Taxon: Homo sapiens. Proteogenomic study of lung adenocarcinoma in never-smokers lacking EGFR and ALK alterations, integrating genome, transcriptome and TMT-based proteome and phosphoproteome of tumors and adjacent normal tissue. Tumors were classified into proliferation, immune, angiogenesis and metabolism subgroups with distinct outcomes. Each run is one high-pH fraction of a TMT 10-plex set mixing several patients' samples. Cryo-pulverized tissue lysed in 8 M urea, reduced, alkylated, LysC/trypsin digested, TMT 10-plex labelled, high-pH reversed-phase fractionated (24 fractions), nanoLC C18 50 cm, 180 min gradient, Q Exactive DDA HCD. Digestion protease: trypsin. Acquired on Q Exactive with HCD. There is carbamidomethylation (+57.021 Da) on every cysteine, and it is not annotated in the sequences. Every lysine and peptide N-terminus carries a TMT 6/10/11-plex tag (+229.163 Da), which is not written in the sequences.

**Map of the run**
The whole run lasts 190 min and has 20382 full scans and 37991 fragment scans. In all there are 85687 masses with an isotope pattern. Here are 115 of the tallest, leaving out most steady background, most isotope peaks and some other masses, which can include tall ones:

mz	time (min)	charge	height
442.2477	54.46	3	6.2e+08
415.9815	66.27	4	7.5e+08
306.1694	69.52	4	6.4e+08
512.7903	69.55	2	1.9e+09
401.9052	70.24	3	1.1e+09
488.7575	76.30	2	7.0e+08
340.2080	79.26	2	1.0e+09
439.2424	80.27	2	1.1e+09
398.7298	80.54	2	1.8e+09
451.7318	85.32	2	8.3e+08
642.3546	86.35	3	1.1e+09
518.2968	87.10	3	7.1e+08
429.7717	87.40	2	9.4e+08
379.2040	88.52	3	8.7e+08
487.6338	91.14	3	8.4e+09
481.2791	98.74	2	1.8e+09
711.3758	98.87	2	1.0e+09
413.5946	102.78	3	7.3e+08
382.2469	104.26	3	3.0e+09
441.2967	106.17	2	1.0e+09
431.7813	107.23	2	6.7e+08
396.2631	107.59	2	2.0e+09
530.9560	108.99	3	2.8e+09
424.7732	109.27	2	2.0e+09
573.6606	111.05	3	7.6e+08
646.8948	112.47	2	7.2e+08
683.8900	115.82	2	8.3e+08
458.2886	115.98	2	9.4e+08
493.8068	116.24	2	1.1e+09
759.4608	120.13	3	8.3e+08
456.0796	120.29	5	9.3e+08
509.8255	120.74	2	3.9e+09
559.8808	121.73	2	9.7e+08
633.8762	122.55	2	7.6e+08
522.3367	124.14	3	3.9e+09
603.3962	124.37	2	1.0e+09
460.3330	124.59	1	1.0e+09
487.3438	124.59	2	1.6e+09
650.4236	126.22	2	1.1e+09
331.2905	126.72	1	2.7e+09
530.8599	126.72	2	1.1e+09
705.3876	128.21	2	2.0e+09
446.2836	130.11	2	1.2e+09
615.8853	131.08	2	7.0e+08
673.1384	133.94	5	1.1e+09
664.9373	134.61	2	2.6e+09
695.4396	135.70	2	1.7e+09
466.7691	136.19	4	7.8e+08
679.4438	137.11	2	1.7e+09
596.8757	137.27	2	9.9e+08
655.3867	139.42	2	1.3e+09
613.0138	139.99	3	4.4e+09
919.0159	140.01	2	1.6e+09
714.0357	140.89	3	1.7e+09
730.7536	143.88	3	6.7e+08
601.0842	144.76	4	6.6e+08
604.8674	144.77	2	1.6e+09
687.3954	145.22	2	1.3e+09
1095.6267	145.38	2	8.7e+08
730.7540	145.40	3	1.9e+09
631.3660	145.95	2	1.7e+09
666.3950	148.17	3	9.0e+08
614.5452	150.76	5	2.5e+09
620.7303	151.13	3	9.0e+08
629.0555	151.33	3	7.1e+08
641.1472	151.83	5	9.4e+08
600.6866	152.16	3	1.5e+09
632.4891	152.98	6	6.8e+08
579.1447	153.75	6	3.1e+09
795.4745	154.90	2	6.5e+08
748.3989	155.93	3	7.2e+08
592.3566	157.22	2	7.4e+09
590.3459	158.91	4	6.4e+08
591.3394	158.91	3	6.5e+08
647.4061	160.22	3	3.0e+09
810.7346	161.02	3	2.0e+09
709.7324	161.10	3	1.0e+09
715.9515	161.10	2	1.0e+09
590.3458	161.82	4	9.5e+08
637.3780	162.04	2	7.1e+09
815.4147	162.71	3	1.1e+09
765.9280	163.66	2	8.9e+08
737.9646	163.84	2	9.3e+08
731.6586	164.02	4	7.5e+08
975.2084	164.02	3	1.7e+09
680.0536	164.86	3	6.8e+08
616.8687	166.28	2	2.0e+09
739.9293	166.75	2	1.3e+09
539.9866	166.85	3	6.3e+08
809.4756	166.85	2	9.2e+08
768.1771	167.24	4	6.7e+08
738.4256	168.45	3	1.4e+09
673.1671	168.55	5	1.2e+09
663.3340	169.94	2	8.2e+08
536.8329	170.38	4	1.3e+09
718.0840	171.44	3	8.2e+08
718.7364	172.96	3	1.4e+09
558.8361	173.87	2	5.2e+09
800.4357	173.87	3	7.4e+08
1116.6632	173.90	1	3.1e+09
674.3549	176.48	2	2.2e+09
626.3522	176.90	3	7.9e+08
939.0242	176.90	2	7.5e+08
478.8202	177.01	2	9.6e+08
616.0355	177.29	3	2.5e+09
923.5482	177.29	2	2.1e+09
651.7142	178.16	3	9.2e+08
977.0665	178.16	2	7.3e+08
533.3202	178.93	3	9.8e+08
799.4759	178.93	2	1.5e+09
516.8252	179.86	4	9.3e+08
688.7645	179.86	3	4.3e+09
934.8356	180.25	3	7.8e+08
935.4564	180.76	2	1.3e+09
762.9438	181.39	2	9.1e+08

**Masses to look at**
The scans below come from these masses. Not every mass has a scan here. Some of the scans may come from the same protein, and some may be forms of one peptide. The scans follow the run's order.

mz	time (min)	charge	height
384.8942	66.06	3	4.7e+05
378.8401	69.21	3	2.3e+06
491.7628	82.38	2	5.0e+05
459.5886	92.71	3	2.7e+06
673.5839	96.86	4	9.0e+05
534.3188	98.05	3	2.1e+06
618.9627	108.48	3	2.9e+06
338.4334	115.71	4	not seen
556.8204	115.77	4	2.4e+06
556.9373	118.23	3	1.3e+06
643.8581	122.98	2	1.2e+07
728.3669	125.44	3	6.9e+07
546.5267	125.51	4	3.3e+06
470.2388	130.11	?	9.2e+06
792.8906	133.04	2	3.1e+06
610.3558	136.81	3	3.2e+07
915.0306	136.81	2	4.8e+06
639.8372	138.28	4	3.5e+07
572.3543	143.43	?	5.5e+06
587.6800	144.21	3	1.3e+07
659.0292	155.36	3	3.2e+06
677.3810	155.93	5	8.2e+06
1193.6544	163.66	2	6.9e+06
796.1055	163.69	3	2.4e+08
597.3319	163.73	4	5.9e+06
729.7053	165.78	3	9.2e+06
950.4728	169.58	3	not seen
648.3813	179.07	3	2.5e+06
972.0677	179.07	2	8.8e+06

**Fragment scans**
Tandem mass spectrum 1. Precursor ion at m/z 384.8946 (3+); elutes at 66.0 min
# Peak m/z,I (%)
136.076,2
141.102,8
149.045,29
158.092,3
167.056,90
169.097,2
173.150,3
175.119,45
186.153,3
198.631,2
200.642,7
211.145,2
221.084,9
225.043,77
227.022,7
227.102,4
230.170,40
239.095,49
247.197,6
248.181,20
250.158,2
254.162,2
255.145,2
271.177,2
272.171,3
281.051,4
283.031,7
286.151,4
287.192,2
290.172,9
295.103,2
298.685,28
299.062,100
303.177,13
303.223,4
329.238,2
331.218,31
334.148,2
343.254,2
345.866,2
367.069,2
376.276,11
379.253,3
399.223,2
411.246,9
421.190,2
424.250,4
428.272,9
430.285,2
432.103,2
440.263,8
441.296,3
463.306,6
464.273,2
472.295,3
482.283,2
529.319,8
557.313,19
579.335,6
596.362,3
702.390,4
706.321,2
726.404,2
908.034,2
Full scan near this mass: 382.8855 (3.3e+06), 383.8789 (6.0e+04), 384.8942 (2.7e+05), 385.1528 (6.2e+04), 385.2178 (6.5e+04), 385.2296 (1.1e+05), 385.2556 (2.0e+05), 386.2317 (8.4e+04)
Proposed sequence: TPEPAPRR (0.90); TPEPARPR (0.05)
Two adjacent residues could be the other way round.
Interpreted peaks, taking the likeliest candidate:
| m/z | ion |
|---|---|
| 158.092 | y1-NH3 |
| 175.119 | y1 |
| 230.170 | tag ion |
| 250.158 | y4 2+ |
| 290.172 | y5-NH3 2+ |
| 298.685 | y5 2+ |
| 303.223 | a1 |
| 331.218 | b1 |
| 411.246 | y3-NH3 |
| 428.272 | b2 |
| 482.283 | y4-NH3 |
| 529.319 | a3 |
| 557.313 | b3 |
| 579.335 | y5-NH3 |
| 596.362 | y5 |

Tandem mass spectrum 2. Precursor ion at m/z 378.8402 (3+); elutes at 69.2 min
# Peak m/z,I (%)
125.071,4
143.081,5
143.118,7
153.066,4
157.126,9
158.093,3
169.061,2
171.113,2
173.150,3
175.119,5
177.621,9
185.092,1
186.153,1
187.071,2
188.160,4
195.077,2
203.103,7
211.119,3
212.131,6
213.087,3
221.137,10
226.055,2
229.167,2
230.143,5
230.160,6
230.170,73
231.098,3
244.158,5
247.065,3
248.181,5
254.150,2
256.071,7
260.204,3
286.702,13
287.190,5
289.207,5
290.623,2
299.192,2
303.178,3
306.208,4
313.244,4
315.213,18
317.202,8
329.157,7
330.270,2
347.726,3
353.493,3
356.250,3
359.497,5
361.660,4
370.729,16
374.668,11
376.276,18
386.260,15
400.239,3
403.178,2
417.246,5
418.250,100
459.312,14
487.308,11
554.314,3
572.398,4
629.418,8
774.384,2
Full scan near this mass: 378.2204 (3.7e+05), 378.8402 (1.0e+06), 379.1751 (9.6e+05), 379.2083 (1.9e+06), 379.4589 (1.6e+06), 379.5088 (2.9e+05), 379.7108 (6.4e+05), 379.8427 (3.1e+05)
Proposed sequence: unidentified

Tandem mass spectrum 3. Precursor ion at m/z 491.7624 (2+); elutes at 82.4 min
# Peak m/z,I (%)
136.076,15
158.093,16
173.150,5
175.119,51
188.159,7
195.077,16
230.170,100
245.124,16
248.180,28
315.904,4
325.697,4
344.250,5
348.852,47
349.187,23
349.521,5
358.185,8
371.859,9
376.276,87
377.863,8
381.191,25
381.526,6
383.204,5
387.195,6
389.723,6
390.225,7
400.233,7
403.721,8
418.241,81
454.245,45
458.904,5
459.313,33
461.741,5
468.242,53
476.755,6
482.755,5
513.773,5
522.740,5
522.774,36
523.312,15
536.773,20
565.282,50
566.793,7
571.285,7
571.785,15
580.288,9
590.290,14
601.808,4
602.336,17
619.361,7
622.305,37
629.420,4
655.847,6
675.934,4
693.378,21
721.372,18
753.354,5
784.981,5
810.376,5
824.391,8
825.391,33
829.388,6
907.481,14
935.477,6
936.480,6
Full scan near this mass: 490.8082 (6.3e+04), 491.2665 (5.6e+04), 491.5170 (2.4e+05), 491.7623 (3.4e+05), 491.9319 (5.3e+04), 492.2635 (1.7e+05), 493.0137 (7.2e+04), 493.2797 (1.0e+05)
Proposed sequence: YGDGVSR (0.95)
Interpreted peaks:
| m/z | ion |
|---|---|
| 136.076 | Y immonium |
| 158.093 | y1-NH3 |
| 175.119 | y1 |
| 230.170 | tag ion |
| 245.124 | y2-NH3 |
| 400.233 | y4-H2O |
| 418.241 | y4 |
| 482.755 | prec-H2O 2+ |
| 565.282 | b3 |
| 590.290 | y6 |
| 622.305 | b4 |
| 693.378 | a5 |
| 721.372 | b5 |

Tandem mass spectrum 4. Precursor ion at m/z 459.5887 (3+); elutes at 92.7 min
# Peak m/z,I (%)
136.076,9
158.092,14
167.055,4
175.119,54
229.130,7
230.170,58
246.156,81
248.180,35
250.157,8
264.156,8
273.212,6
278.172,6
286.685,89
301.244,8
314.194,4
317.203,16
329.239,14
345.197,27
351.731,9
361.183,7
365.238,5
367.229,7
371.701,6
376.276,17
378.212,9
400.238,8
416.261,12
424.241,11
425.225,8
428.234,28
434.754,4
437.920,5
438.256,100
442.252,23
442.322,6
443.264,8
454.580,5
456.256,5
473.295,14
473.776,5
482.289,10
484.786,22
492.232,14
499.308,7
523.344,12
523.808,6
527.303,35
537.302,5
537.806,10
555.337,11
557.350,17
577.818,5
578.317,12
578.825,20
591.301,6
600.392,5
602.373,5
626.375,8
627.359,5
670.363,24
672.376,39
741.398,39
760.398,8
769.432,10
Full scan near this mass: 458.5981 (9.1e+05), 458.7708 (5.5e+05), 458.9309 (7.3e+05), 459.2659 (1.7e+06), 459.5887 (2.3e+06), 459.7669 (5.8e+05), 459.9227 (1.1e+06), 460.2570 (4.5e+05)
Proposed sequence: DM(ox)VVDIQRR (0.99)
Interpreted peaks:
| m/z | ion |
|---|---|
| 158.092 | y1-NH3 |
| 175.119 | y1 |
| 230.170 | tag ion |
| 278.172 | y4-NH3 2+ |
| 286.685 | y4 2+ |
| 314.194 | y2-NH3 |
| 317.203 | a1 |
| 345.197 | b1 |
| 428.234 | b2-CH4SO |
| 434.754 | y7-NH3 2+ |
| 438.256 | prec-CH4SO 3+ |
| 442.252 | y3-NH3 |
| 443.264 | y7 2+ |
| 492.232 | b2 |
| 527.303 | b3-CH4SO |
| 555.337 | y4-NH3 |
| 591.301 | b3 |
| 626.375 | b4-CH4SO |
| 670.363 | y5-NH3 |
| 741.398 | b5-CH4SO |
| 769.432 | y6-NH3 |

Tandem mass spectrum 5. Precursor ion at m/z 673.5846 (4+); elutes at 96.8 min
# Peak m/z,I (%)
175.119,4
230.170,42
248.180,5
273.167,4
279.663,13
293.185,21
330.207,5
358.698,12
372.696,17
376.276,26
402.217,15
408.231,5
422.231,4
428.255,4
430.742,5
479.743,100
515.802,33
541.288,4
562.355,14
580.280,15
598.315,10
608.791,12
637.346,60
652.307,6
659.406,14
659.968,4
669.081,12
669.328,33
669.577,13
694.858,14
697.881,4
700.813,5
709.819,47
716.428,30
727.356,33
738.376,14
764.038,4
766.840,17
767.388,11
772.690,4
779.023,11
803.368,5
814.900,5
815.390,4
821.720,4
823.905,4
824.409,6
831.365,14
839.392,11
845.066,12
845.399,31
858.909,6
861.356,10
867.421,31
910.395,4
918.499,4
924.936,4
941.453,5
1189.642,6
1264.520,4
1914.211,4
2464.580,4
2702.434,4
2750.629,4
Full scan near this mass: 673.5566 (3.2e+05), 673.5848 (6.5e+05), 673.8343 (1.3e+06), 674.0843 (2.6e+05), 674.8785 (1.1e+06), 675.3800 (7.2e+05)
Proposed sequence: GDRGEVDSNGSDGGEASRGPWK (0.99)
Interpreted peaks:
| m/z | ion |
|---|---|
| 230.170 | tag ion |
| 273.167 | y2-NH3 2+ |
| 279.663 | b3 2+ |
| 330.207 | y3 2+ |
| 372.696 | b5 2+ |
| 376.276 | y1 |
| 402.217 | b2 |
| 422.231 | b6 2+ |
| 428.255 | y5-NH3 2+ |
| 479.743 | b7 2+ |
| 515.802 | y7 2+ |
| 541.288 | b3-NH3 |
| 562.355 | y2 |
| 580.280 | b9 2+ |
| 598.315 | b4-NH3 |
| 608.791 | b10 2+ |
| 637.346 | y10 2+ |
| 652.307 | b11 2+ |
| 659.406 | y3 |
| 669.081 | prec-H2O 4+ |
| 669.328 | prec-NH3 4+ |
| 669.577 | prec-NH3 4+ isotope |
| 694.858 | y11 2+ |
| 700.813 | b12-H2O 2+ |
| 709.819 | b12 2+ |
| 716.428 | y4 |
| 727.356 | b5-NH3 |
| 738.376 | y12 2+ |
| 764.038 | y20 3+ |
| 766.840 | b14 2+ |
| 772.690 | b21 3+ |
| 814.900 | y14-H2O 2+ |
| 815.390 | y14-NH3 2+ |
| 823.905 | y14 2+ |
| 824.409 | y14 2+ isotope |
| 831.365 | b15 2+ |
| 858.909 | y15-NH3 2+ |
| 867.421 | y15 2+ |
| 910.395 | b17 2+ |
| 924.936 | y16 2+ |
| 941.453 | b7-NH3 |

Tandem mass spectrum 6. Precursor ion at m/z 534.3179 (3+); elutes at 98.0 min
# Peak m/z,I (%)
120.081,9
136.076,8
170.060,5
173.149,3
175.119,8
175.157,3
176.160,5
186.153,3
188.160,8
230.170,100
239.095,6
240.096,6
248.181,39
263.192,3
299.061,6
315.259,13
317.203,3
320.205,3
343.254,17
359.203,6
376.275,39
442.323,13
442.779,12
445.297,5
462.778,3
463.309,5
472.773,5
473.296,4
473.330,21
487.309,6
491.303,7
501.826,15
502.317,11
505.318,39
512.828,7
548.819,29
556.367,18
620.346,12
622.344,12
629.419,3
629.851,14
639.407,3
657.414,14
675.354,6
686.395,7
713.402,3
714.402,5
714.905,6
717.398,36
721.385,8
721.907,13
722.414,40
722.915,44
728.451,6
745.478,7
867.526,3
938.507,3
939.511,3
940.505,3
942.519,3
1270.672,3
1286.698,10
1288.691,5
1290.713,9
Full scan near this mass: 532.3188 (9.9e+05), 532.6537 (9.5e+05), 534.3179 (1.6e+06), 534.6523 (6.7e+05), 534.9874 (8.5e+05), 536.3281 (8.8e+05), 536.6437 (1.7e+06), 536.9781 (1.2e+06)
Proposed sequence: IVNTARPDEK (0.99)
Interpreted peaks:
| m/z | ion |
|---|---|
| 230.170 | tag ion |
| 315.259 | a1 |
| 343.254 | b1 |
| 359.203 | y4 2+ |
| 376.275 | y1 |
| 442.323 | b2 |
| 442.779 | b6 2+ |
| 472.773 | y6 2+ |
| 487.309 | y2-H2O |
| 491.303 | b7 2+ |
| 505.318 | y2 |
| 548.819 | b8 2+ |
| 556.367 | b3 |
| 620.346 | y3 |
| 629.419 | a4 |
| 629.851 | y9 2+ |
| 639.407 | b4-H2O |
| 657.414 | b4 |
| 717.398 | y4 |
| 728.451 | b5 |
| 867.526 | b6-NH3 |

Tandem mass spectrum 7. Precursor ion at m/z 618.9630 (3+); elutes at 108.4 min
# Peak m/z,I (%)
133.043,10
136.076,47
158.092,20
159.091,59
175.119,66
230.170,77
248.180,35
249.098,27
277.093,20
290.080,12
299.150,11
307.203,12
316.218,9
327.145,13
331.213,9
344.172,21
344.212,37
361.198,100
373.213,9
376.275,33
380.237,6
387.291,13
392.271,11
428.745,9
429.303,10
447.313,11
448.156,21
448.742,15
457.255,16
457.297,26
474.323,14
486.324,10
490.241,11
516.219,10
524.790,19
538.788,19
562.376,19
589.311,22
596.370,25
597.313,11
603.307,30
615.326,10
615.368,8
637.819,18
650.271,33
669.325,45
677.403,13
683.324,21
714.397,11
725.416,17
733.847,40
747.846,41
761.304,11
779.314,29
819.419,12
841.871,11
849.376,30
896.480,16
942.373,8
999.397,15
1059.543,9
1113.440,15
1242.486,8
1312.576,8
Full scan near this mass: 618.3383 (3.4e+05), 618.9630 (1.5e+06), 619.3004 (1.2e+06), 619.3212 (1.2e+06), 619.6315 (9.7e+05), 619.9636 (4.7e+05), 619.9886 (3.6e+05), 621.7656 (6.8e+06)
Proposed sequence: NLRENGYECEWR (0.99)
Interpreted peaks:
| m/z | ion |
|---|---|
| 133.043 | C(cam) immonium |
| 136.076 | Y immonium |
| 158.092 | y1-NH3 |
| 159.091 | W immonium |
| 175.119 | y1 |
| 230.170 | tag ion |
| 290.080 | int EC |
| 307.203 | b3 2+ |
| 316.218 | a1 |
| 344.172 | y2-NH3 |
| 344.212 | b1 |
| 361.198 | y2 |
| 428.745 | b5 2+ |
| 429.303 | a2 |
| 448.742 | b6-NH3 2+ |
| 457.255 | b6 2+ |
| 457.297 | b2 |
| 490.241 | y3 |
| 538.788 | b7 2+ |
| 596.370 | b3-NH3 |
| 603.307 | b8 2+ |
| 650.271 | y4 |
| 683.324 | b9 2+ |
| 725.416 | b4-NH3 |
| 747.846 | b10 2+ |
| 761.304 | y5-H2O |
| 779.314 | y5 |
| 896.480 | b6-NH3 |
| 942.373 | y6 |
| 999.397 | y7 |
| 1059.543 | b7-NH3 |
| 1113.440 | y8 |
| 1242.486 | y9 |

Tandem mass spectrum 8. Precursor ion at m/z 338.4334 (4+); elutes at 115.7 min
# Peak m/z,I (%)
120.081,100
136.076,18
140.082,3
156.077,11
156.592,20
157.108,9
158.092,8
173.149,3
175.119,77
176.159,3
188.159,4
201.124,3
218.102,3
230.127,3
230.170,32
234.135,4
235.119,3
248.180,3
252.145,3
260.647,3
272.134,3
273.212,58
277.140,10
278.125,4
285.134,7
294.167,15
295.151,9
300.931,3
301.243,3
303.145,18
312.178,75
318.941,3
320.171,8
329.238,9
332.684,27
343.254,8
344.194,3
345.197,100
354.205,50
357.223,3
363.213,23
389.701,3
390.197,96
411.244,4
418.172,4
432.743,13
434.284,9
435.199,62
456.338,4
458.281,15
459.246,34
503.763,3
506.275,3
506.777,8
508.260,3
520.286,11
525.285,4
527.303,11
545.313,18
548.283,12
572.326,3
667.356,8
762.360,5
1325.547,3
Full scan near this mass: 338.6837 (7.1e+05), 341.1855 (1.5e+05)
Proposed sequence: DYRDLFHR (0.99)
Interpreted peaks:
| m/z | ion |
|---|---|
| 120.081 | F immonium |
| 136.076 | Y immonium |
| 156.592 | y2 2+ |
| 157.108 | y1-H2O |
| 158.092 | y1-NH3 |
| 175.119 | y1 |
| 230.127 | y3 2+ |
| 230.170 | tag ion |
| 272.134 | int RD |
| 285.134 | int FH |
| 294.167 | y2-H2O |
| 295.151 | y2-NH3 |
| 312.178 | y2 |
| 320.171 | int YR |
| 332.684 | b3 2+ |
| 345.197 | b1 |
| 390.197 | b4 2+ |
| 435.199 | int YRD |
| 459.246 | y3 |
| 503.763 | y7 2+ |
| 508.260 | b2 |
| 548.283 | int YRDL |
| 572.326 | y4 |
| 762.360 | b4-NH3 |

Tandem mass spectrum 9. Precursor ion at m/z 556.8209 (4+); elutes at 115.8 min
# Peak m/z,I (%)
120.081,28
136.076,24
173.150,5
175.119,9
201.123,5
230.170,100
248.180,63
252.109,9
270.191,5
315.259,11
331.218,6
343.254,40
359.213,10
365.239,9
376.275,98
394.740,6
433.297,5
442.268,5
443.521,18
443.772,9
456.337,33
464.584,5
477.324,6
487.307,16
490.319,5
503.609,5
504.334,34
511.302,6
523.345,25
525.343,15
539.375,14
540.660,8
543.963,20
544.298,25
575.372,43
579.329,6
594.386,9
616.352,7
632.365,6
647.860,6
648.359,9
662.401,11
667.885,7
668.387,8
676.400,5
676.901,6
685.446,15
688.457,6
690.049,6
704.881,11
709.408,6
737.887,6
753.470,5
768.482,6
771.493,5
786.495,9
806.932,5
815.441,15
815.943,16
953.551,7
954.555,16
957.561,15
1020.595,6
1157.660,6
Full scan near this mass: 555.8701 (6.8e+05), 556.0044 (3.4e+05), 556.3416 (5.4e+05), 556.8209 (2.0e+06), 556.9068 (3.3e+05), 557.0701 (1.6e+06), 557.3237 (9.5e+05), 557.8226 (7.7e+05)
Proposed sequence: LITQTFSHHNQLAQK (0.99)
Interpreted peaks:
| m/z | ion |
|---|---|
| 120.081 | F immonium |
| 230.170 | tag ion |
| 252.109 | int HN |
| 315.259 | a1 |
| 343.254 | b1 |
| 376.275 | y1 |
| 456.337 | b2 |
| 487.307 | y2-NH3 |
| 504.334 | y2 |
| 539.375 | b3-H2O |
| 575.372 | y3 |
| 579.329 | b8 2+ |
| 647.860 | b9 2+ |
| 685.446 | b4 |
| 688.457 | y4 |
| 704.881 | b10 2+ |
| 768.482 | b5-H2O |
| 786.495 | b5 |
| 1020.595 | b7 |
| 1157.660 | b8 |

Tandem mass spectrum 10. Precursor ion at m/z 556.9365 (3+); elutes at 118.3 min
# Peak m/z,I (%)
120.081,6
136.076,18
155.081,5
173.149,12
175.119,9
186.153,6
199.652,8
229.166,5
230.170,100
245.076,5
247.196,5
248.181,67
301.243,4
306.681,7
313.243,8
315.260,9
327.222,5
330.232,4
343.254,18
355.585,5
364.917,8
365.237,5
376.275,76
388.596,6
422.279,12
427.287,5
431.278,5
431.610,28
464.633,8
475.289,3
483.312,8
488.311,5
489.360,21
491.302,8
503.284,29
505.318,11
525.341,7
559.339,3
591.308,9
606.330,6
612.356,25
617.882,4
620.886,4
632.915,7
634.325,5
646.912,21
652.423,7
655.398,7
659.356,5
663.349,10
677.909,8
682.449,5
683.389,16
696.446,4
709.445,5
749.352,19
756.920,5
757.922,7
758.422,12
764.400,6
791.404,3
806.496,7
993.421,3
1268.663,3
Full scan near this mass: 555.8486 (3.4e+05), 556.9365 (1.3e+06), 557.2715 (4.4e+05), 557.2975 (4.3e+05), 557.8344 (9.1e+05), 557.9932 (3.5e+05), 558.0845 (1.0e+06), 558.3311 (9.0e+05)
Proposed sequence: ICMDEDGNEK (0.99)
Interpreted peaks:
| m/z | ion |
|---|---|
| 230.170 | tag ion |
| 315.260 | a1 |
| 343.254 | b1 |
| 376.275 | y1 |
| 475.289 | a2 |
| 503.284 | b2 |
| 505.318 | y2 |
| 606.330 | a3 |
| 634.325 | b3 |
| 659.356 | y4-NH3 |
| 749.352 | b4 |
| 791.404 | y5 |
| 993.421 | b6 |

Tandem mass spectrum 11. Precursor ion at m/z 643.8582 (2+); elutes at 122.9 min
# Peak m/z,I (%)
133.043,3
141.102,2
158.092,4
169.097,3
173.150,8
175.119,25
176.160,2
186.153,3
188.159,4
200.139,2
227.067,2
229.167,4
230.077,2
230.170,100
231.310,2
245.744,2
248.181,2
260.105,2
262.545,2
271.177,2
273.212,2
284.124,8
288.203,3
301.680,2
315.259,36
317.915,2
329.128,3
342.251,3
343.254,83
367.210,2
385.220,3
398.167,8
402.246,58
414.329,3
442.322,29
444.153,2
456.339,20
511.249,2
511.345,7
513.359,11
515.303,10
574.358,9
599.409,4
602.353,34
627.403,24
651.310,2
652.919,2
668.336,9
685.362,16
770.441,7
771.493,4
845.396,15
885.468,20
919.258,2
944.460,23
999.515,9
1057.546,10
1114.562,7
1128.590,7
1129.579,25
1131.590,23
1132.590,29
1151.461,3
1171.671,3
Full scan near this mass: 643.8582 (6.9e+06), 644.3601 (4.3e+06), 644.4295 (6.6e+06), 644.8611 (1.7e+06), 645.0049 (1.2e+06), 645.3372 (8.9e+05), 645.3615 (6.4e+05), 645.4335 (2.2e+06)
Proposed sequence: LVCPADNLR (0.99)
Interpreted peaks:
| m/z | ion |
|---|---|
| 133.043 | C(cam) immonium |
| 141.102 | int PA-CO |
| 158.092 | y1-NH3 |
| 169.097 | int PA |
| 175.119 | y1 |
| 230.077 | int DN |
| 230.170 | tag ion |
| 260.105 | int VC |
| 271.177 | y2-NH3 |
| 284.124 | int PAD |
| 288.203 | y2 |
| 315.259 | a1 |
| 329.128 | int CPA |
| 343.254 | b1 |
| 385.220 | y3-NH3 |
| 398.167 | int PADN |
| 402.246 | y3 |
| 414.329 | a2 |
| 442.322 | b2 |
| 444.153 | int CPAD |
| 511.249 | int PADNL |
| 574.358 | a3 |
| 602.353 | b3 |
| 668.336 | y6-NH3 |
| 685.362 | y6 |
| 770.441 | b5 |
| 845.396 | y7 |
| 885.468 | b6 |
| 944.460 | y8 |
| 999.515 | b7 |

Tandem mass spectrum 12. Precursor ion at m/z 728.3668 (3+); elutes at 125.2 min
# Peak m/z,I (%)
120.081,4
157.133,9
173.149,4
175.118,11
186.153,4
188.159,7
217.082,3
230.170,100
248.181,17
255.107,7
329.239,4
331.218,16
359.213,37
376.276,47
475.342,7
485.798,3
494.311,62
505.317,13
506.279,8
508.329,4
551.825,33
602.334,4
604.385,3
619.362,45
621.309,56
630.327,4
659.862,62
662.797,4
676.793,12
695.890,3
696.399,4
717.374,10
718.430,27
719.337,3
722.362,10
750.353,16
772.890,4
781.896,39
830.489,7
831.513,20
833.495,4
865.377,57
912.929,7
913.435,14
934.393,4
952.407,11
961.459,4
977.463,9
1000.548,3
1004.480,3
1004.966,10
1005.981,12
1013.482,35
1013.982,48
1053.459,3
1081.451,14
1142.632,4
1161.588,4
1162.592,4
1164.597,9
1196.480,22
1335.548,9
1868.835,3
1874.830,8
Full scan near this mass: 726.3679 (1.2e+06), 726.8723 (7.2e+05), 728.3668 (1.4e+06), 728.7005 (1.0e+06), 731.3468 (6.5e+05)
Proposed sequence: EFDEDSEDRLVNEK (0.99)
Interpreted peaks:
| m/z | ion |
|---|---|
| 120.081 | F immonium |
| 217.082 | int SE |
| 230.170 | tag ion |
| 331.218 | a1 |
| 359.213 | b1 |
| 376.276 | y1 |
| 485.798 | y6-NH3 2+ |
| 494.311 | y6 2+ |
| 505.317 | y2 |
| 506.279 | b2 |
| 551.825 | y7 2+ |
| 602.334 | y3-NH3 |
| 619.362 | y3 |
| 621.309 | b3 |
| 659.862 | y9 2+ |
| 676.793 | b9 2+ |
| 717.374 | y10 2+ |
| 718.430 | y4 |
| 722.362 | prec-H2O 3+ |
| 750.353 | b4 |
| 772.890 | y11-H2O 2+ |
| 781.896 | y11 2+ |
| 831.513 | y5 |
| 865.377 | b5 |
| 934.393 | b6-H2O |
| 952.407 | b6 |
| 1053.459 | a7 |
| 1081.451 | b7 |
| 1196.480 | b8 |
| 1335.548 | b9-NH3 |

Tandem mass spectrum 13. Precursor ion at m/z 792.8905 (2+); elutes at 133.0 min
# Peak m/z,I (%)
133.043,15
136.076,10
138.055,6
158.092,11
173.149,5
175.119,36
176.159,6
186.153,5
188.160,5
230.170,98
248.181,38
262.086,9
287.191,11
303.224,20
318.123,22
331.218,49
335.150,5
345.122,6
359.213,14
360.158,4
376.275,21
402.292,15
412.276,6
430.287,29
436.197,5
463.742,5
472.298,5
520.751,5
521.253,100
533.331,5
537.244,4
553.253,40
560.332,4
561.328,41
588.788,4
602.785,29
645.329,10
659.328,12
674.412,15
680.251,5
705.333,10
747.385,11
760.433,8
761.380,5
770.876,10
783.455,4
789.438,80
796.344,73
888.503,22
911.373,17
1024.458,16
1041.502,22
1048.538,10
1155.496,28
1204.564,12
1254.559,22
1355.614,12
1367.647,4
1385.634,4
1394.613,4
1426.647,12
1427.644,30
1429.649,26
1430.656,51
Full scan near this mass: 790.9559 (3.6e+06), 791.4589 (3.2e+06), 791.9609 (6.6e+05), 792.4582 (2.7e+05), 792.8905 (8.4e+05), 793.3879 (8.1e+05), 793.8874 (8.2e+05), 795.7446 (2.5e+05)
Proposed sequence: TVMIDVCTTCR (0.99)
Interpreted peaks:
| m/z | ion |
|---|---|
| 133.043 | C(cam) immonium |
| 158.092 | y1-NH3 |
| 175.119 | y1 |
| 230.170 | tag ion |
| 262.086 | int CT |
| 303.224 | a1 |
| 318.123 | y2-NH3 |
| 331.218 | b1 |
| 335.150 | y2 |
| 360.158 | int MID |
| 402.292 | a2 |
| 412.276 | b2-H2O |
| 430.287 | b2 |
| 436.197 | y3 |
| 533.331 | a3 |
| 537.244 | y4 |
| 561.328 | b3 |
| 674.412 | b4 |
| 680.251 | y5-NH3 |
| 789.438 | b5 |
| 796.344 | y6 |
| 888.503 | b6 |
| 911.373 | y7 |
| 1024.458 | y8 |
| 1048.538 | b7 |
| 1155.496 | y9 |
| 1254.559 | y10 |

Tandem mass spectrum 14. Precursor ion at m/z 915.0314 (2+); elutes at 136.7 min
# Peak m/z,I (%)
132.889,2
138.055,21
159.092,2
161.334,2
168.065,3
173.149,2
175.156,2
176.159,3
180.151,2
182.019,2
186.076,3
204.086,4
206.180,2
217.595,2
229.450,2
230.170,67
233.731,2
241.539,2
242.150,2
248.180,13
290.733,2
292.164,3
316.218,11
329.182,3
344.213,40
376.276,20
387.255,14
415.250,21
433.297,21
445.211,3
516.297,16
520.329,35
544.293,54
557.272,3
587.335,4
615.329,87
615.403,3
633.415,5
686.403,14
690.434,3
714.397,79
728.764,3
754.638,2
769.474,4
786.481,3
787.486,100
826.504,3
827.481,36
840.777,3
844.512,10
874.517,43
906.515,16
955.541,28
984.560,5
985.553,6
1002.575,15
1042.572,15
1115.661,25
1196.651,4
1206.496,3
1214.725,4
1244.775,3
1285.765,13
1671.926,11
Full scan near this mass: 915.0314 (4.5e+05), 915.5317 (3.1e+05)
Proposed sequence: NAEAVLQSPGLSGK (0.99)
Interpreted peaks:
| m/z | ion |
|---|---|
| 230.170 | tag ion |
| 242.150 | int LQ |
| 316.218 | a1 |
| 329.182 | int LQS |
| 344.213 | b1 |
| 376.276 | y1 |
| 387.255 | a2 |
| 415.250 | b2 |
| 433.297 | y2 |
| 516.297 | a3 |
| 520.329 | y3 |
| 544.293 | b3 |
| 587.335 | a4 |
| 615.329 | b4 |
| 615.403 | y4-H2O |
| 633.415 | y4 |
| 686.403 | a5 |
| 690.434 | y5 |
| 714.397 | b5 |
| 769.474 | y6-H2O |
| 787.486 | y6 |
| 827.481 | b6 |
| 874.517 | y7 |
| 906.515 | prec-NH3 2+ |
| 955.541 | b7 |
| 984.560 | y8-H2O |
| 985.553 | y8-NH3 |
| 1002.575 | y8 |
| 1042.572 | b8 |
| 1115.661 | y9 |
| 1196.651 | b10 |
| 1214.725 | y10 |
| 1285.765 | y11 |

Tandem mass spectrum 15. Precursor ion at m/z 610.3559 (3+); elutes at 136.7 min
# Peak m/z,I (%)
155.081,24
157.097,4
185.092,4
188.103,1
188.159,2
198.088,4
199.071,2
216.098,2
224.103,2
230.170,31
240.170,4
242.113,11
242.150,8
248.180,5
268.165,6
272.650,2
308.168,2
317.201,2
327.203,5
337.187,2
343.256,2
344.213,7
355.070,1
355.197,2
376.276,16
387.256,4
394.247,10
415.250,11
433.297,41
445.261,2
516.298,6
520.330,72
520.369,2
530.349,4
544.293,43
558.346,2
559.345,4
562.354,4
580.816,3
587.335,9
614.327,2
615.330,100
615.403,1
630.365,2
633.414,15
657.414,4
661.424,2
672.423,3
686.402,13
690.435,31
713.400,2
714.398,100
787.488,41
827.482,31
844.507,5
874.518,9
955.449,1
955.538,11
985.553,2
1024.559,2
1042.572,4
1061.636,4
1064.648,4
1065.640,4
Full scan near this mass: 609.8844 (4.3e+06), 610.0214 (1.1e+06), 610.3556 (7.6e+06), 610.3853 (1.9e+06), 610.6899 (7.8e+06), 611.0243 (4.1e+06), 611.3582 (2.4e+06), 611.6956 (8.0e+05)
The same neutral mass as scan 14, in a different charge state and at about the same time. The peaks in common include that scan's b8, y1, y2, y3, y4, y5, y6 and y7.
Proposed sequence: NAEAVLQSPGLSGK (0.99)
Interpreted peaks:
| m/z | ion |
|---|---|
| 155.081 | int PG |
| 157.097 | int SP-CO |
| 185.092 | int SP |
| 188.103 | int QS-CO |
| 198.088 | int QS-H2O |
| 216.098 | int QS |
| 224.103 | int SPG-H2O |
| 230.170 | tag ion |
| 242.113 | int SPG |
| 242.150 | int LQ |
| 268.165 | int PGL |
| 344.213 | b1 |
| 355.197 | int SPGL |
| 376.276 | y1 |
| 387.256 | a2 |
| 394.247 | y6 2+ |
| 415.250 | b2 |
| 433.297 | y2 |
| 516.298 | a3 |
| 520.330 | y3 |
| 544.293 | b3 |
| 587.335 | a4 |
| 615.330 | b4 |
| 615.403 | y4-H2O |
| 633.414 | y4 |
| 672.423 | y5-H2O |
| 686.402 | a5 |
| 690.435 | y5 |
| 714.398 | b5 |
| 787.488 | y6 |
| 827.482 | b6 |
| 874.518 | y7 |
| 955.538 | b7 |
| 985.553 | y8-NH3 |
| 1024.559 | b8-H2O |
| 1042.572 | b8 |

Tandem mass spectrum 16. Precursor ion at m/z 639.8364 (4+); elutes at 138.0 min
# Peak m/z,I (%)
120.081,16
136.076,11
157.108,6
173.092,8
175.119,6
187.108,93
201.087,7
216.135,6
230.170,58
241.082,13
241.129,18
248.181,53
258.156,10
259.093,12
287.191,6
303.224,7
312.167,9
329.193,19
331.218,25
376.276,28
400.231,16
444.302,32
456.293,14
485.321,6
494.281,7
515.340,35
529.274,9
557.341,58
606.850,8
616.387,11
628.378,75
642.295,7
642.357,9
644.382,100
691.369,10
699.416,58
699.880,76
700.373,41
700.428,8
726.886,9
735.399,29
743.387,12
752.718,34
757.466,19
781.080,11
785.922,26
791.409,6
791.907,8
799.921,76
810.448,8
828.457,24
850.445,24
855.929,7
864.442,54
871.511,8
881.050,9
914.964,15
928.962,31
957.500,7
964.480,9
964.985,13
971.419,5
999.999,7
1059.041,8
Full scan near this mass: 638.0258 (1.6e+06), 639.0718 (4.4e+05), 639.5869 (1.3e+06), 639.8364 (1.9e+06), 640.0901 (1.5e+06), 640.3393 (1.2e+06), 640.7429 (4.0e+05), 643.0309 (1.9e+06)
Proposed sequence: TLAEINANRADAEEEAATRIPA isolated at M+1 (0.99)
Interpreted peaks:
| m/z | ion |
|---|---|
| 173.092 | int AT |
| 187.108 | y2 |
| 201.087 | int AE |
| 230.170 | tag ion |
| 241.082 | int EE-H2O |
| 258.156 | int TR |
| 259.093 | int EE |
| 303.224 | a1 |
| 329.193 | int ATR |
| 331.218 | b1 |
| 400.231 | int AATR |
| 444.302 | b2 |
| 456.293 | y4 |
| 515.340 | b3 |
| 557.341 | y5 |
| 606.850 | b9 2+ |
| 616.387 | a4 |
| 628.378 | y6 |
| 644.382 | b4 |
| 691.369 | b11-NH3 2+ |
| 699.416 | y7 |
| 699.880 | b11 2+ |
| 726.886 | b12-NH3 2+ |
| 735.399 | b12 2+ |
| 752.718 | b19 3+ |
| 757.466 | b5 |
| 791.409 | b13-NH3 2+ |
| 791.907 | b13-NH3 2+ isotope |
| 799.921 | b13 2+ |
| 810.448 | y8-H2O |
| 828.457 | y8 |
| 855.929 | b14-NH3 2+ |
| 864.442 | b14 2+ |
| 871.511 | b6 |
| 928.962 | b15 2+ |
| 957.500 | y9 |
| 964.480 | b16 2+ |
| 964.985 | b16 2+ isotope |
| 999.999 | b17 2+ |

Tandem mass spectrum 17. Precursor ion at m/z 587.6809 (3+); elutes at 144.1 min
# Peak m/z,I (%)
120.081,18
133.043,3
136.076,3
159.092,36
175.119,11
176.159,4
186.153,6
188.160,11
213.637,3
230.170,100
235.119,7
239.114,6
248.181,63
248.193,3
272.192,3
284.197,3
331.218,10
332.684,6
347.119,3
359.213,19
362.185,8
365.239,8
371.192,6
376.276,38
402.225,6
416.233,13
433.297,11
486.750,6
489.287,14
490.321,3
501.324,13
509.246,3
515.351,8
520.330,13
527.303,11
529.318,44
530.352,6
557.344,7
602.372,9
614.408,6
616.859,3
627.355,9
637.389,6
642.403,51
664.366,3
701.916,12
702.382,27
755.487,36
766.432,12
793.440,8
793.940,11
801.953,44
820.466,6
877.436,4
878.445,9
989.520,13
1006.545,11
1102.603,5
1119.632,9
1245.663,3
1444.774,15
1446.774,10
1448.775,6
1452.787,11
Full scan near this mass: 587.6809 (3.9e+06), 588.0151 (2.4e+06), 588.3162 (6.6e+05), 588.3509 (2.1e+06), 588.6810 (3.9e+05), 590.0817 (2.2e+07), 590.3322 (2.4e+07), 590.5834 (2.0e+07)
Proposed sequence: EGLLLWCQRK (0.99)
Interpreted peaks:
| m/z | ion |
|---|---|
| 133.043 | C(cam) immonium |
| 159.092 | W immonium |
| 230.170 | tag ion |
| 284.197 | int GLL |
| 331.218 | a1 |
| 359.213 | b1 |
| 376.276 | y1 |
| 402.225 | y4-NH3 2+ |
| 416.233 | b2 |
| 501.324 | a3 |
| 515.351 | y2-NH3 |
| 529.318 | b3 |
| 614.408 | a4 |
| 616.859 | y7 2+ |
| 642.403 | b4 |
| 701.916 | y9 2+ |
| 755.487 | b5 |
| 820.466 | y4 |
| 989.520 | y5-NH3 |
| 1006.545 | y5 |
| 1102.603 | y6-NH3 |
| 1119.632 | y6 |

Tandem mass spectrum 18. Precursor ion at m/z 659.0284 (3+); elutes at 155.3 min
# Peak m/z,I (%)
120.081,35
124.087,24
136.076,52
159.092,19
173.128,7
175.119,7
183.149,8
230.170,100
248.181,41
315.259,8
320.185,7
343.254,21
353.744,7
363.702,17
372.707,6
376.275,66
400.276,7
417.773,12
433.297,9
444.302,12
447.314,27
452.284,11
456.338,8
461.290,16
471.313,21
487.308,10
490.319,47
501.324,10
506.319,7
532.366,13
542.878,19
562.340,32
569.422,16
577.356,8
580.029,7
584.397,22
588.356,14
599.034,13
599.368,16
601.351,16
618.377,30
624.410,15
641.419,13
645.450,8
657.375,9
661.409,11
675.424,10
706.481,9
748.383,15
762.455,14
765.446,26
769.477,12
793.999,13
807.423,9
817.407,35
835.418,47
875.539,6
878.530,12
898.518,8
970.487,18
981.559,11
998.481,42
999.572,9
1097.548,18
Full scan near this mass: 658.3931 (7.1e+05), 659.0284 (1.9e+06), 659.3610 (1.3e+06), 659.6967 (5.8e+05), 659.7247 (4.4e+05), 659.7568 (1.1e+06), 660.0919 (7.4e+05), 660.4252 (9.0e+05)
Proposed sequence: LTGSCSYVLFQNK (0.99)
Interpreted peaks:
| m/z | ion |
|---|---|
| 120.081 | F immonium |
| 136.076 | Y immonium |
| 230.170 | tag ion |
| 315.259 | a1 |
| 343.254 | b1 |
| 376.275 | y1 |
| 444.302 | b2 |
| 490.319 | y2 |
| 501.324 | b3 |
| 588.356 | b4 |
| 601.351 | y3-NH3 |
| 618.377 | y3 |
| 748.383 | b5 |
| 765.446 | y4 |
| 807.423 | a6 |
| 817.407 | b6-H2O |
| 835.418 | b6 |
| 878.530 | y5 |
| 970.487 | a7 |
| 998.481 | b7 |
| 1097.548 | b8 |

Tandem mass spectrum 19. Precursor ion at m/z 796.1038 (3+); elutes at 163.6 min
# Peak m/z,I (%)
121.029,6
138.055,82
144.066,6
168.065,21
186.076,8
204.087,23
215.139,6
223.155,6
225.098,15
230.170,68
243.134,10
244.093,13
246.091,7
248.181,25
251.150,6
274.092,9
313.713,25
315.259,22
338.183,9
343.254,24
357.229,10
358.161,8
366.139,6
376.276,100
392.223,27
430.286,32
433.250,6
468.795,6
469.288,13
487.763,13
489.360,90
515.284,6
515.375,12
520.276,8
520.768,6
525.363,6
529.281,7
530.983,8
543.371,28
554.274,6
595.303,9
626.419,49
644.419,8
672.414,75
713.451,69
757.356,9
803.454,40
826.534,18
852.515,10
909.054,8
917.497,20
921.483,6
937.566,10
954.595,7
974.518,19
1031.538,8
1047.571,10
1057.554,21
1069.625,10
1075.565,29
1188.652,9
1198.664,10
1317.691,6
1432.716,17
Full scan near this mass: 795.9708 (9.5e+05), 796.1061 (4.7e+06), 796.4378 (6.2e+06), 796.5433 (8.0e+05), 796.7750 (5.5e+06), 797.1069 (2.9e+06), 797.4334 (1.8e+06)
Proposed sequence: ISIEMNGTLEDQLSHLK (0.99)
Interpreted peaks:
| m/z | ion |
|---|---|
| 215.139 | int TL |
| 223.155 | int HL-CO |
| 225.098 | int SH |
| 230.170 | tag ion |
| 243.134 | int IE |
| 244.093 | int DQ |
| 246.091 | int MN |
| 251.150 | int HL |
| 313.713 | y3 2+ |
| 315.259 | a1 |
| 338.183 | int LSH |
| 343.254 | b1 |
| 357.229 | y4 2+ |
| 358.161 | int LED |
| 376.276 | y1 |
| 430.286 | b2 |
| 468.795 | y6-H2O 2+ |
| 469.288 | y6-NH3 2+ |
| 489.360 | y2 |
| 515.375 | a3 |
| 525.363 | b3-H2O |
| 543.371 | b3 |
| 626.419 | y3 |
| 644.419 | a4 |
| 672.414 | b4 |
| 713.451 | y4 |
| 803.454 | b5 |
| 826.534 | y5 |
| 917.497 | b6 |
| 937.566 | y6-NH3 |
| 954.595 | y6 |
| 974.518 | b7 |
| 1047.571 | a8 |
| 1057.554 | b8-H2O |
| 1069.625 | y7 |
| 1075.565 | b8 |
| 1188.652 | b9 |
| 1198.664 | y8 |
| 1317.691 | b10 |
| 1432.716 | b11 |

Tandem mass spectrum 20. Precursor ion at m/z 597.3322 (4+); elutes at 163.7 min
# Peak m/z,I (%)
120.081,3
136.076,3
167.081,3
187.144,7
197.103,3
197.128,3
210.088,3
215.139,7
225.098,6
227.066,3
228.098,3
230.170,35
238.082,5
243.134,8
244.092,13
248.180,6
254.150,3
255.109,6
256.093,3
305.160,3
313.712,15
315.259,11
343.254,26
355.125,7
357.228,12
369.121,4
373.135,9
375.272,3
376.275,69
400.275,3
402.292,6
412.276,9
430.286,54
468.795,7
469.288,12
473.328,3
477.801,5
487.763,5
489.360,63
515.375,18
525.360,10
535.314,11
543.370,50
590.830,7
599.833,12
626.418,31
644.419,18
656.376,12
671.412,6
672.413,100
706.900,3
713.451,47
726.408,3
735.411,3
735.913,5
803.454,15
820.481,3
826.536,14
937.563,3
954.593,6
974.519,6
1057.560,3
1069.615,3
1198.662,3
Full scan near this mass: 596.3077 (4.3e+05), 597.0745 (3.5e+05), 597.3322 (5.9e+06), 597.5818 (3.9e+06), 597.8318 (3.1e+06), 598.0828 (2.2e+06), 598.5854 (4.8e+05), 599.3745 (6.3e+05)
The same neutral mass as scan 19, at another charge and at about the same time. Shared peaks include that scan's y3, y3 2+, y4, y4 2+, y5, y6, y7 and y8.
Proposed sequence: ISIEMNGTLEDQLSHLK (0.99)
Interpreted peaks:
| m/z | ion |
|---|---|
| 187.144 | int TL-CO |
| 197.103 | int SH-CO |
| 197.128 | int TL-H2O |
| 215.139 | int TL |
| 225.098 | int SH |
| 230.170 | tag ion |
| 243.134 | int IE |
| 244.092 | int DQ |
| 313.712 | y3 2+ |
| 315.259 | a1 |
| 343.254 | b1 |
| 355.125 | int EDQ-H2O |
| 357.228 | y4 2+ |
| 373.135 | int EDQ |
| 376.275 | y1 |
| 402.292 | a2 |
| 412.276 | b2-H2O |
| 430.286 | b2 |
| 468.795 | y6-H2O 2+ |
| 469.288 | y6-NH3 2+ |
| 477.801 | y6 2+ |
| 489.360 | y2 |
| 515.375 | a3 |
| 525.360 | b3-H2O |
| 535.314 | y7 2+ |
| 543.370 | b3 |
| 590.830 | y8-H2O 2+ |
| 599.833 | y8 2+ |
| 626.418 | y3 |
| 644.419 | a4 |
| 656.376 | y9 2+ |
| 672.413 | b4 |
| 706.900 | y10 2+ |
| 713.451 | y4 |
| 726.408 | y11-H2O 2+ |
| 735.411 | y11 2+ |
| 735.913 | y11 2+ isotope |
| 803.454 | b5 |
| 826.536 | y5 |
| 937.563 | y6-NH3 |
| 954.593 | y6 |
| 974.519 | b7 |
| 1057.560 | b8-H2O |
| 1069.615 | y7 |
| 1198.662 | y8 |

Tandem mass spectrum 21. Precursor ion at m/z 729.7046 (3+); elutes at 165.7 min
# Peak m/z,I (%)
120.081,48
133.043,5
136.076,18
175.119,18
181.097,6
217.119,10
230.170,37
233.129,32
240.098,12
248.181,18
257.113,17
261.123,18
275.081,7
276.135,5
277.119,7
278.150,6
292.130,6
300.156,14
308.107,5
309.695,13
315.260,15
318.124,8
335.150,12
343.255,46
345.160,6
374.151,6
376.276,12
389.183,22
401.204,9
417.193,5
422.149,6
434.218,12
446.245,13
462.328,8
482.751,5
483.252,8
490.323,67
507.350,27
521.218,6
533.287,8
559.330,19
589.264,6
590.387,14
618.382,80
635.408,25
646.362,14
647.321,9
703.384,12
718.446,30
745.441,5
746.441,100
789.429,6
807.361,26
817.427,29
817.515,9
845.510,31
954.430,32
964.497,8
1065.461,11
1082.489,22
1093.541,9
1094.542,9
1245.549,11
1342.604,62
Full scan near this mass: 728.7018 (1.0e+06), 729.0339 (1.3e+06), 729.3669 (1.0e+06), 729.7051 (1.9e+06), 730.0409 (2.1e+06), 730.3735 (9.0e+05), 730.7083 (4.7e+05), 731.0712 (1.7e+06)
Proposed sequence: LFQQVPYQFCNVVCR (0.99)
Interpreted peaks:
| m/z | ion |
|---|---|
| 120.081 | F immonium |
| 133.043 | C(cam) immonium |
| 136.076 | Y immonium |
| 175.119 | y1 |
| 230.170 | tag ion |
| 233.129 | int PY-CO |
| 261.123 | int PY |
| 275.081 | int CN |
| 276.135 | int FQ |
| 292.130 | int YQ |
| 308.107 | int FC |
| 315.260 | a1 |
| 318.124 | y2-NH3 |
| 335.150 | y2 |
| 343.255 | b1 |
| 374.151 | int CNV |
| 389.183 | int PYQ |
| 417.193 | y3-NH3 |
| 422.149 | int FCN |
| 434.218 | y3 |
| 462.328 | a2 |
| 490.323 | b2 |
| 521.218 | int FCNV |
| 533.287 | y4 |
| 590.387 | a3 |
| 618.382 | b3 |
| 718.446 | a4 |
| 746.441 | b4 |
| 807.361 | y6 |
| 817.515 | a5 |
| 845.510 | b5 |
| 954.430 | y7 |
| 1065.461 | y8-NH3 |
| 1082.489 | y8 |
| 1245.549 | y9 |
| 1342.604 | y10 |

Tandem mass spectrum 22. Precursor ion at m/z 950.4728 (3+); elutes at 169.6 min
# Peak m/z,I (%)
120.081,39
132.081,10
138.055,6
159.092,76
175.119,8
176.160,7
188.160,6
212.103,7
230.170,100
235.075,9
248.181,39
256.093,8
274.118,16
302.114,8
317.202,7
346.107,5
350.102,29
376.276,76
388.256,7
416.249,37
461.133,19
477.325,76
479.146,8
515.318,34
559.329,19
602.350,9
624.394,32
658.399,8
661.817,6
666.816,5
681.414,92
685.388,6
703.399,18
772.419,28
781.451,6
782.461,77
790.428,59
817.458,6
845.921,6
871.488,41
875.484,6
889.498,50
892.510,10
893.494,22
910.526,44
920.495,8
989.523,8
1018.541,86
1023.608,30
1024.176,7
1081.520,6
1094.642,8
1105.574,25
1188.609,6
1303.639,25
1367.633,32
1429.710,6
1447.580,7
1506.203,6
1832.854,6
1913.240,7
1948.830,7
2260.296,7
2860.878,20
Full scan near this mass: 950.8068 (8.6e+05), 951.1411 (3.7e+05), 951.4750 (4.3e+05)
Proposed sequence: WVSTSVESM(ox)DWDSAIQTGFTK (0.99)
Interpreted peaks:
| m/z | ion |
|---|---|
| 120.081 | F immonium |
| 159.092 | W immonium |
| 230.170 | tag ion |
| 235.075 | int SM(ox) |
| 274.118 | int DW-CO |
| 302.114 | int DW |
| 350.102 | int SM(ox)D |
| 376.276 | y1 |
| 388.256 | a1 |
| 416.249 | b1 |
| 477.325 | y2 |
| 479.146 | int ESM(ox)D |
| 515.318 | b2 |
| 602.350 | b3 |
| 624.394 | y3 |
| 681.414 | y4 |
| 685.388 | b4-H2O |
| 703.399 | b4 |
| 772.419 | b5-H2O |
| 782.461 | y5 |
| 790.428 | b5 |
| 871.488 | b6-H2O |
| 889.498 | b6 |
| 892.510 | y6-H2O |
| 893.494 | y6-NH3 |
| 910.526 | y6 |
| 1018.541 | b7 |
| 1023.608 | y7 |
| 1094.642 | y8 |
| 1105.574 | b8 |
| 1188.609 | b9-CH4SO |
| 1303.639 | b10-CH4SO |
| 1367.633 | b10 |

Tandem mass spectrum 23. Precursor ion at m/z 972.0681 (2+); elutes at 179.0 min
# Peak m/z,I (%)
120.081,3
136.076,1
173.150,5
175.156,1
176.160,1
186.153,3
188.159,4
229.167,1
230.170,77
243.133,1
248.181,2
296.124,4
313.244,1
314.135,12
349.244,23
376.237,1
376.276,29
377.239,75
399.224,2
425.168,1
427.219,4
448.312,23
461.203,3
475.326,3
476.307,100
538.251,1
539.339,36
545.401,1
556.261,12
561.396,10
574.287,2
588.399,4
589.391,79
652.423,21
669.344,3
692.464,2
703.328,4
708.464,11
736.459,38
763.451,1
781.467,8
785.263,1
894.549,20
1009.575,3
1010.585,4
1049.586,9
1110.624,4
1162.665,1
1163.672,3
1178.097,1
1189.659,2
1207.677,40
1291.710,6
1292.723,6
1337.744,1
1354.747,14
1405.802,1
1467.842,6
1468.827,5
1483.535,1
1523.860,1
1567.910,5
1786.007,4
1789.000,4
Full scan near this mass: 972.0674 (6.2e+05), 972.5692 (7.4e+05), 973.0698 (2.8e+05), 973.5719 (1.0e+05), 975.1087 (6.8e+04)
Proposed sequence: FVIFPTDLEIYK (0.99)
Interpreted peaks:
| m/z | ion |
|---|---|
| 120.081 | F immonium |
| 136.076 | Y immonium |
| 230.170 | tag ion |
| 243.133 | int LE |
| 296.124 | int PTD-H2O |
| 314.135 | int PTD |
| 349.244 | a1 |
| 376.276 | y1 |
| 377.239 | b1 |
| 427.219 | int PTDL |
| 448.312 | a2 |
| 461.203 | int FPTD |
| 476.307 | b2 |
| 539.339 | y2 |
| 556.261 | int PTDLE |
| 561.396 | a3 |
| 589.391 | b3 |
| 652.423 | y3 |
| 669.344 | int PTDLEI |
| 708.464 | a4 |
| 736.459 | b4 |
| 763.451 | y4-H2O |
| 781.467 | y4 |
| 894.549 | y5 |
| 1009.575 | y6 |
| 1010.585 | y6 isotope |
| 1049.586 | b7 |
| 1110.624 | y7 |
| 1162.665 | b8 |
| 1189.659 | y8-H2O |
| 1207.677 | y8 |
| 1291.710 | b9 |
| 1292.723 | b9 isotope |
| 1354.747 | y9 |
| 1467.842 | y10 |

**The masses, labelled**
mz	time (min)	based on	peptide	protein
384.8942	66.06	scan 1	TPEPAPRR	SEPTIN9
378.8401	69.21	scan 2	unknown	-
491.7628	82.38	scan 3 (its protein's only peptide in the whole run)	YGDGVSR	SLC12A4 (rests on one peptide)
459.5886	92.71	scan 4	DM(ox)VVDIQRR	NUDC
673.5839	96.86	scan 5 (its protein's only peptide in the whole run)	GDRGEVDSNGSDGGEASRGPWK	KDM3B (rests on one peptide)
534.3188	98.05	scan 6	IVNTARPDEK	ACTN4
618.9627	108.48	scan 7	NLRENGYECEWR	VWF
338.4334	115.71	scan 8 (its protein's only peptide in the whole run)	DYRDLFHR	TMX3 (rests on one peptide)
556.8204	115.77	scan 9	LITQTFSHHNQLAQK	NUDC
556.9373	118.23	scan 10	ICMDEDGNEK	VWF
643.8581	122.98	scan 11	LVCPADNLR	VWF
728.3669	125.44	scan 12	EFDEDSEDRLVNEK	SEPTIN9
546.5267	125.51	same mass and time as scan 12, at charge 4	EFDEDSEDRLVNEK	SEPTIN9
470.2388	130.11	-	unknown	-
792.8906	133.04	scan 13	TVMIDVCTTCR	VWF
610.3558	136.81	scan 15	NAEAVLQSPGLSGK	FLII
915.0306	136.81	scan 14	NAEAVLQSPGLSGK	FLII
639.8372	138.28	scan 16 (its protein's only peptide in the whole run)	TLAEINANRADAEEEAATRIPA isolated at M+1	DYNC1I2 (rests on one peptide)
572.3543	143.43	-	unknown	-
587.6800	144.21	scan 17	EGLLLWCQRK	ACTN4 (or a close relative)
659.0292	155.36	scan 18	LTGSCSYVLFQNK	VWF
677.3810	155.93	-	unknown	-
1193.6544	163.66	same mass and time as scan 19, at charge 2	ISIEMNGTLEDQLSHLK	ACTN4
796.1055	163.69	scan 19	ISIEMNGTLEDQLSHLK	ACTN4
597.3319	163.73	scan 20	ISIEMNGTLEDQLSHLK	ACTN4
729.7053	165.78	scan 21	LFQQVPYQFCNVVCR	PARP9
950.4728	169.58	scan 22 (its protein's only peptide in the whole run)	WVSTSVESM(ox)DWDSAIQTGFTK	HEBP2 (rests on one peptide)
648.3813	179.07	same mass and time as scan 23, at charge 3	FVIFPTDLEIYK	PARP9
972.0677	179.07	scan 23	FVIFPTDLEIYK	PARP9

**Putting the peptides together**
- Scans 1 and 12: 2 peptides of Septin-9 (SEPTIN9, Q9UHD8). These scans cover residues 142-149 and 477-490 of its 586 residues.
- Scans 4 and 9: 2 peptides of Nuclear migration protein nudC (NUDC, Q9Y266). These scans cover residues 54-68 and 197-205 of its 331 residues.
- Scans 6, 17, 19 and 20: 3 peptides of Alpha-actinin-4 (ACTN4, O43707). These scans cover residues 167-176, 246-255 and 675-691 of its 911 residues. 1 of the peptides could also come from a close relative.
- Scans 7, 10, 11, 13 and 18: 5 peptides of von Willebrand factor (VWF, P04275). These scans cover residues 774-782, 1134-1145, 1878-1887, 1968-1980 and 2594-2604 of its 2813 residues.
- Scans 21 and 23: 2 peptides of Protein mono-ADP-ribosyltransferase PARP9 (PARP9, Q8IXQ6). These scans cover residues 466-477 and 703-717 of its 854 residues.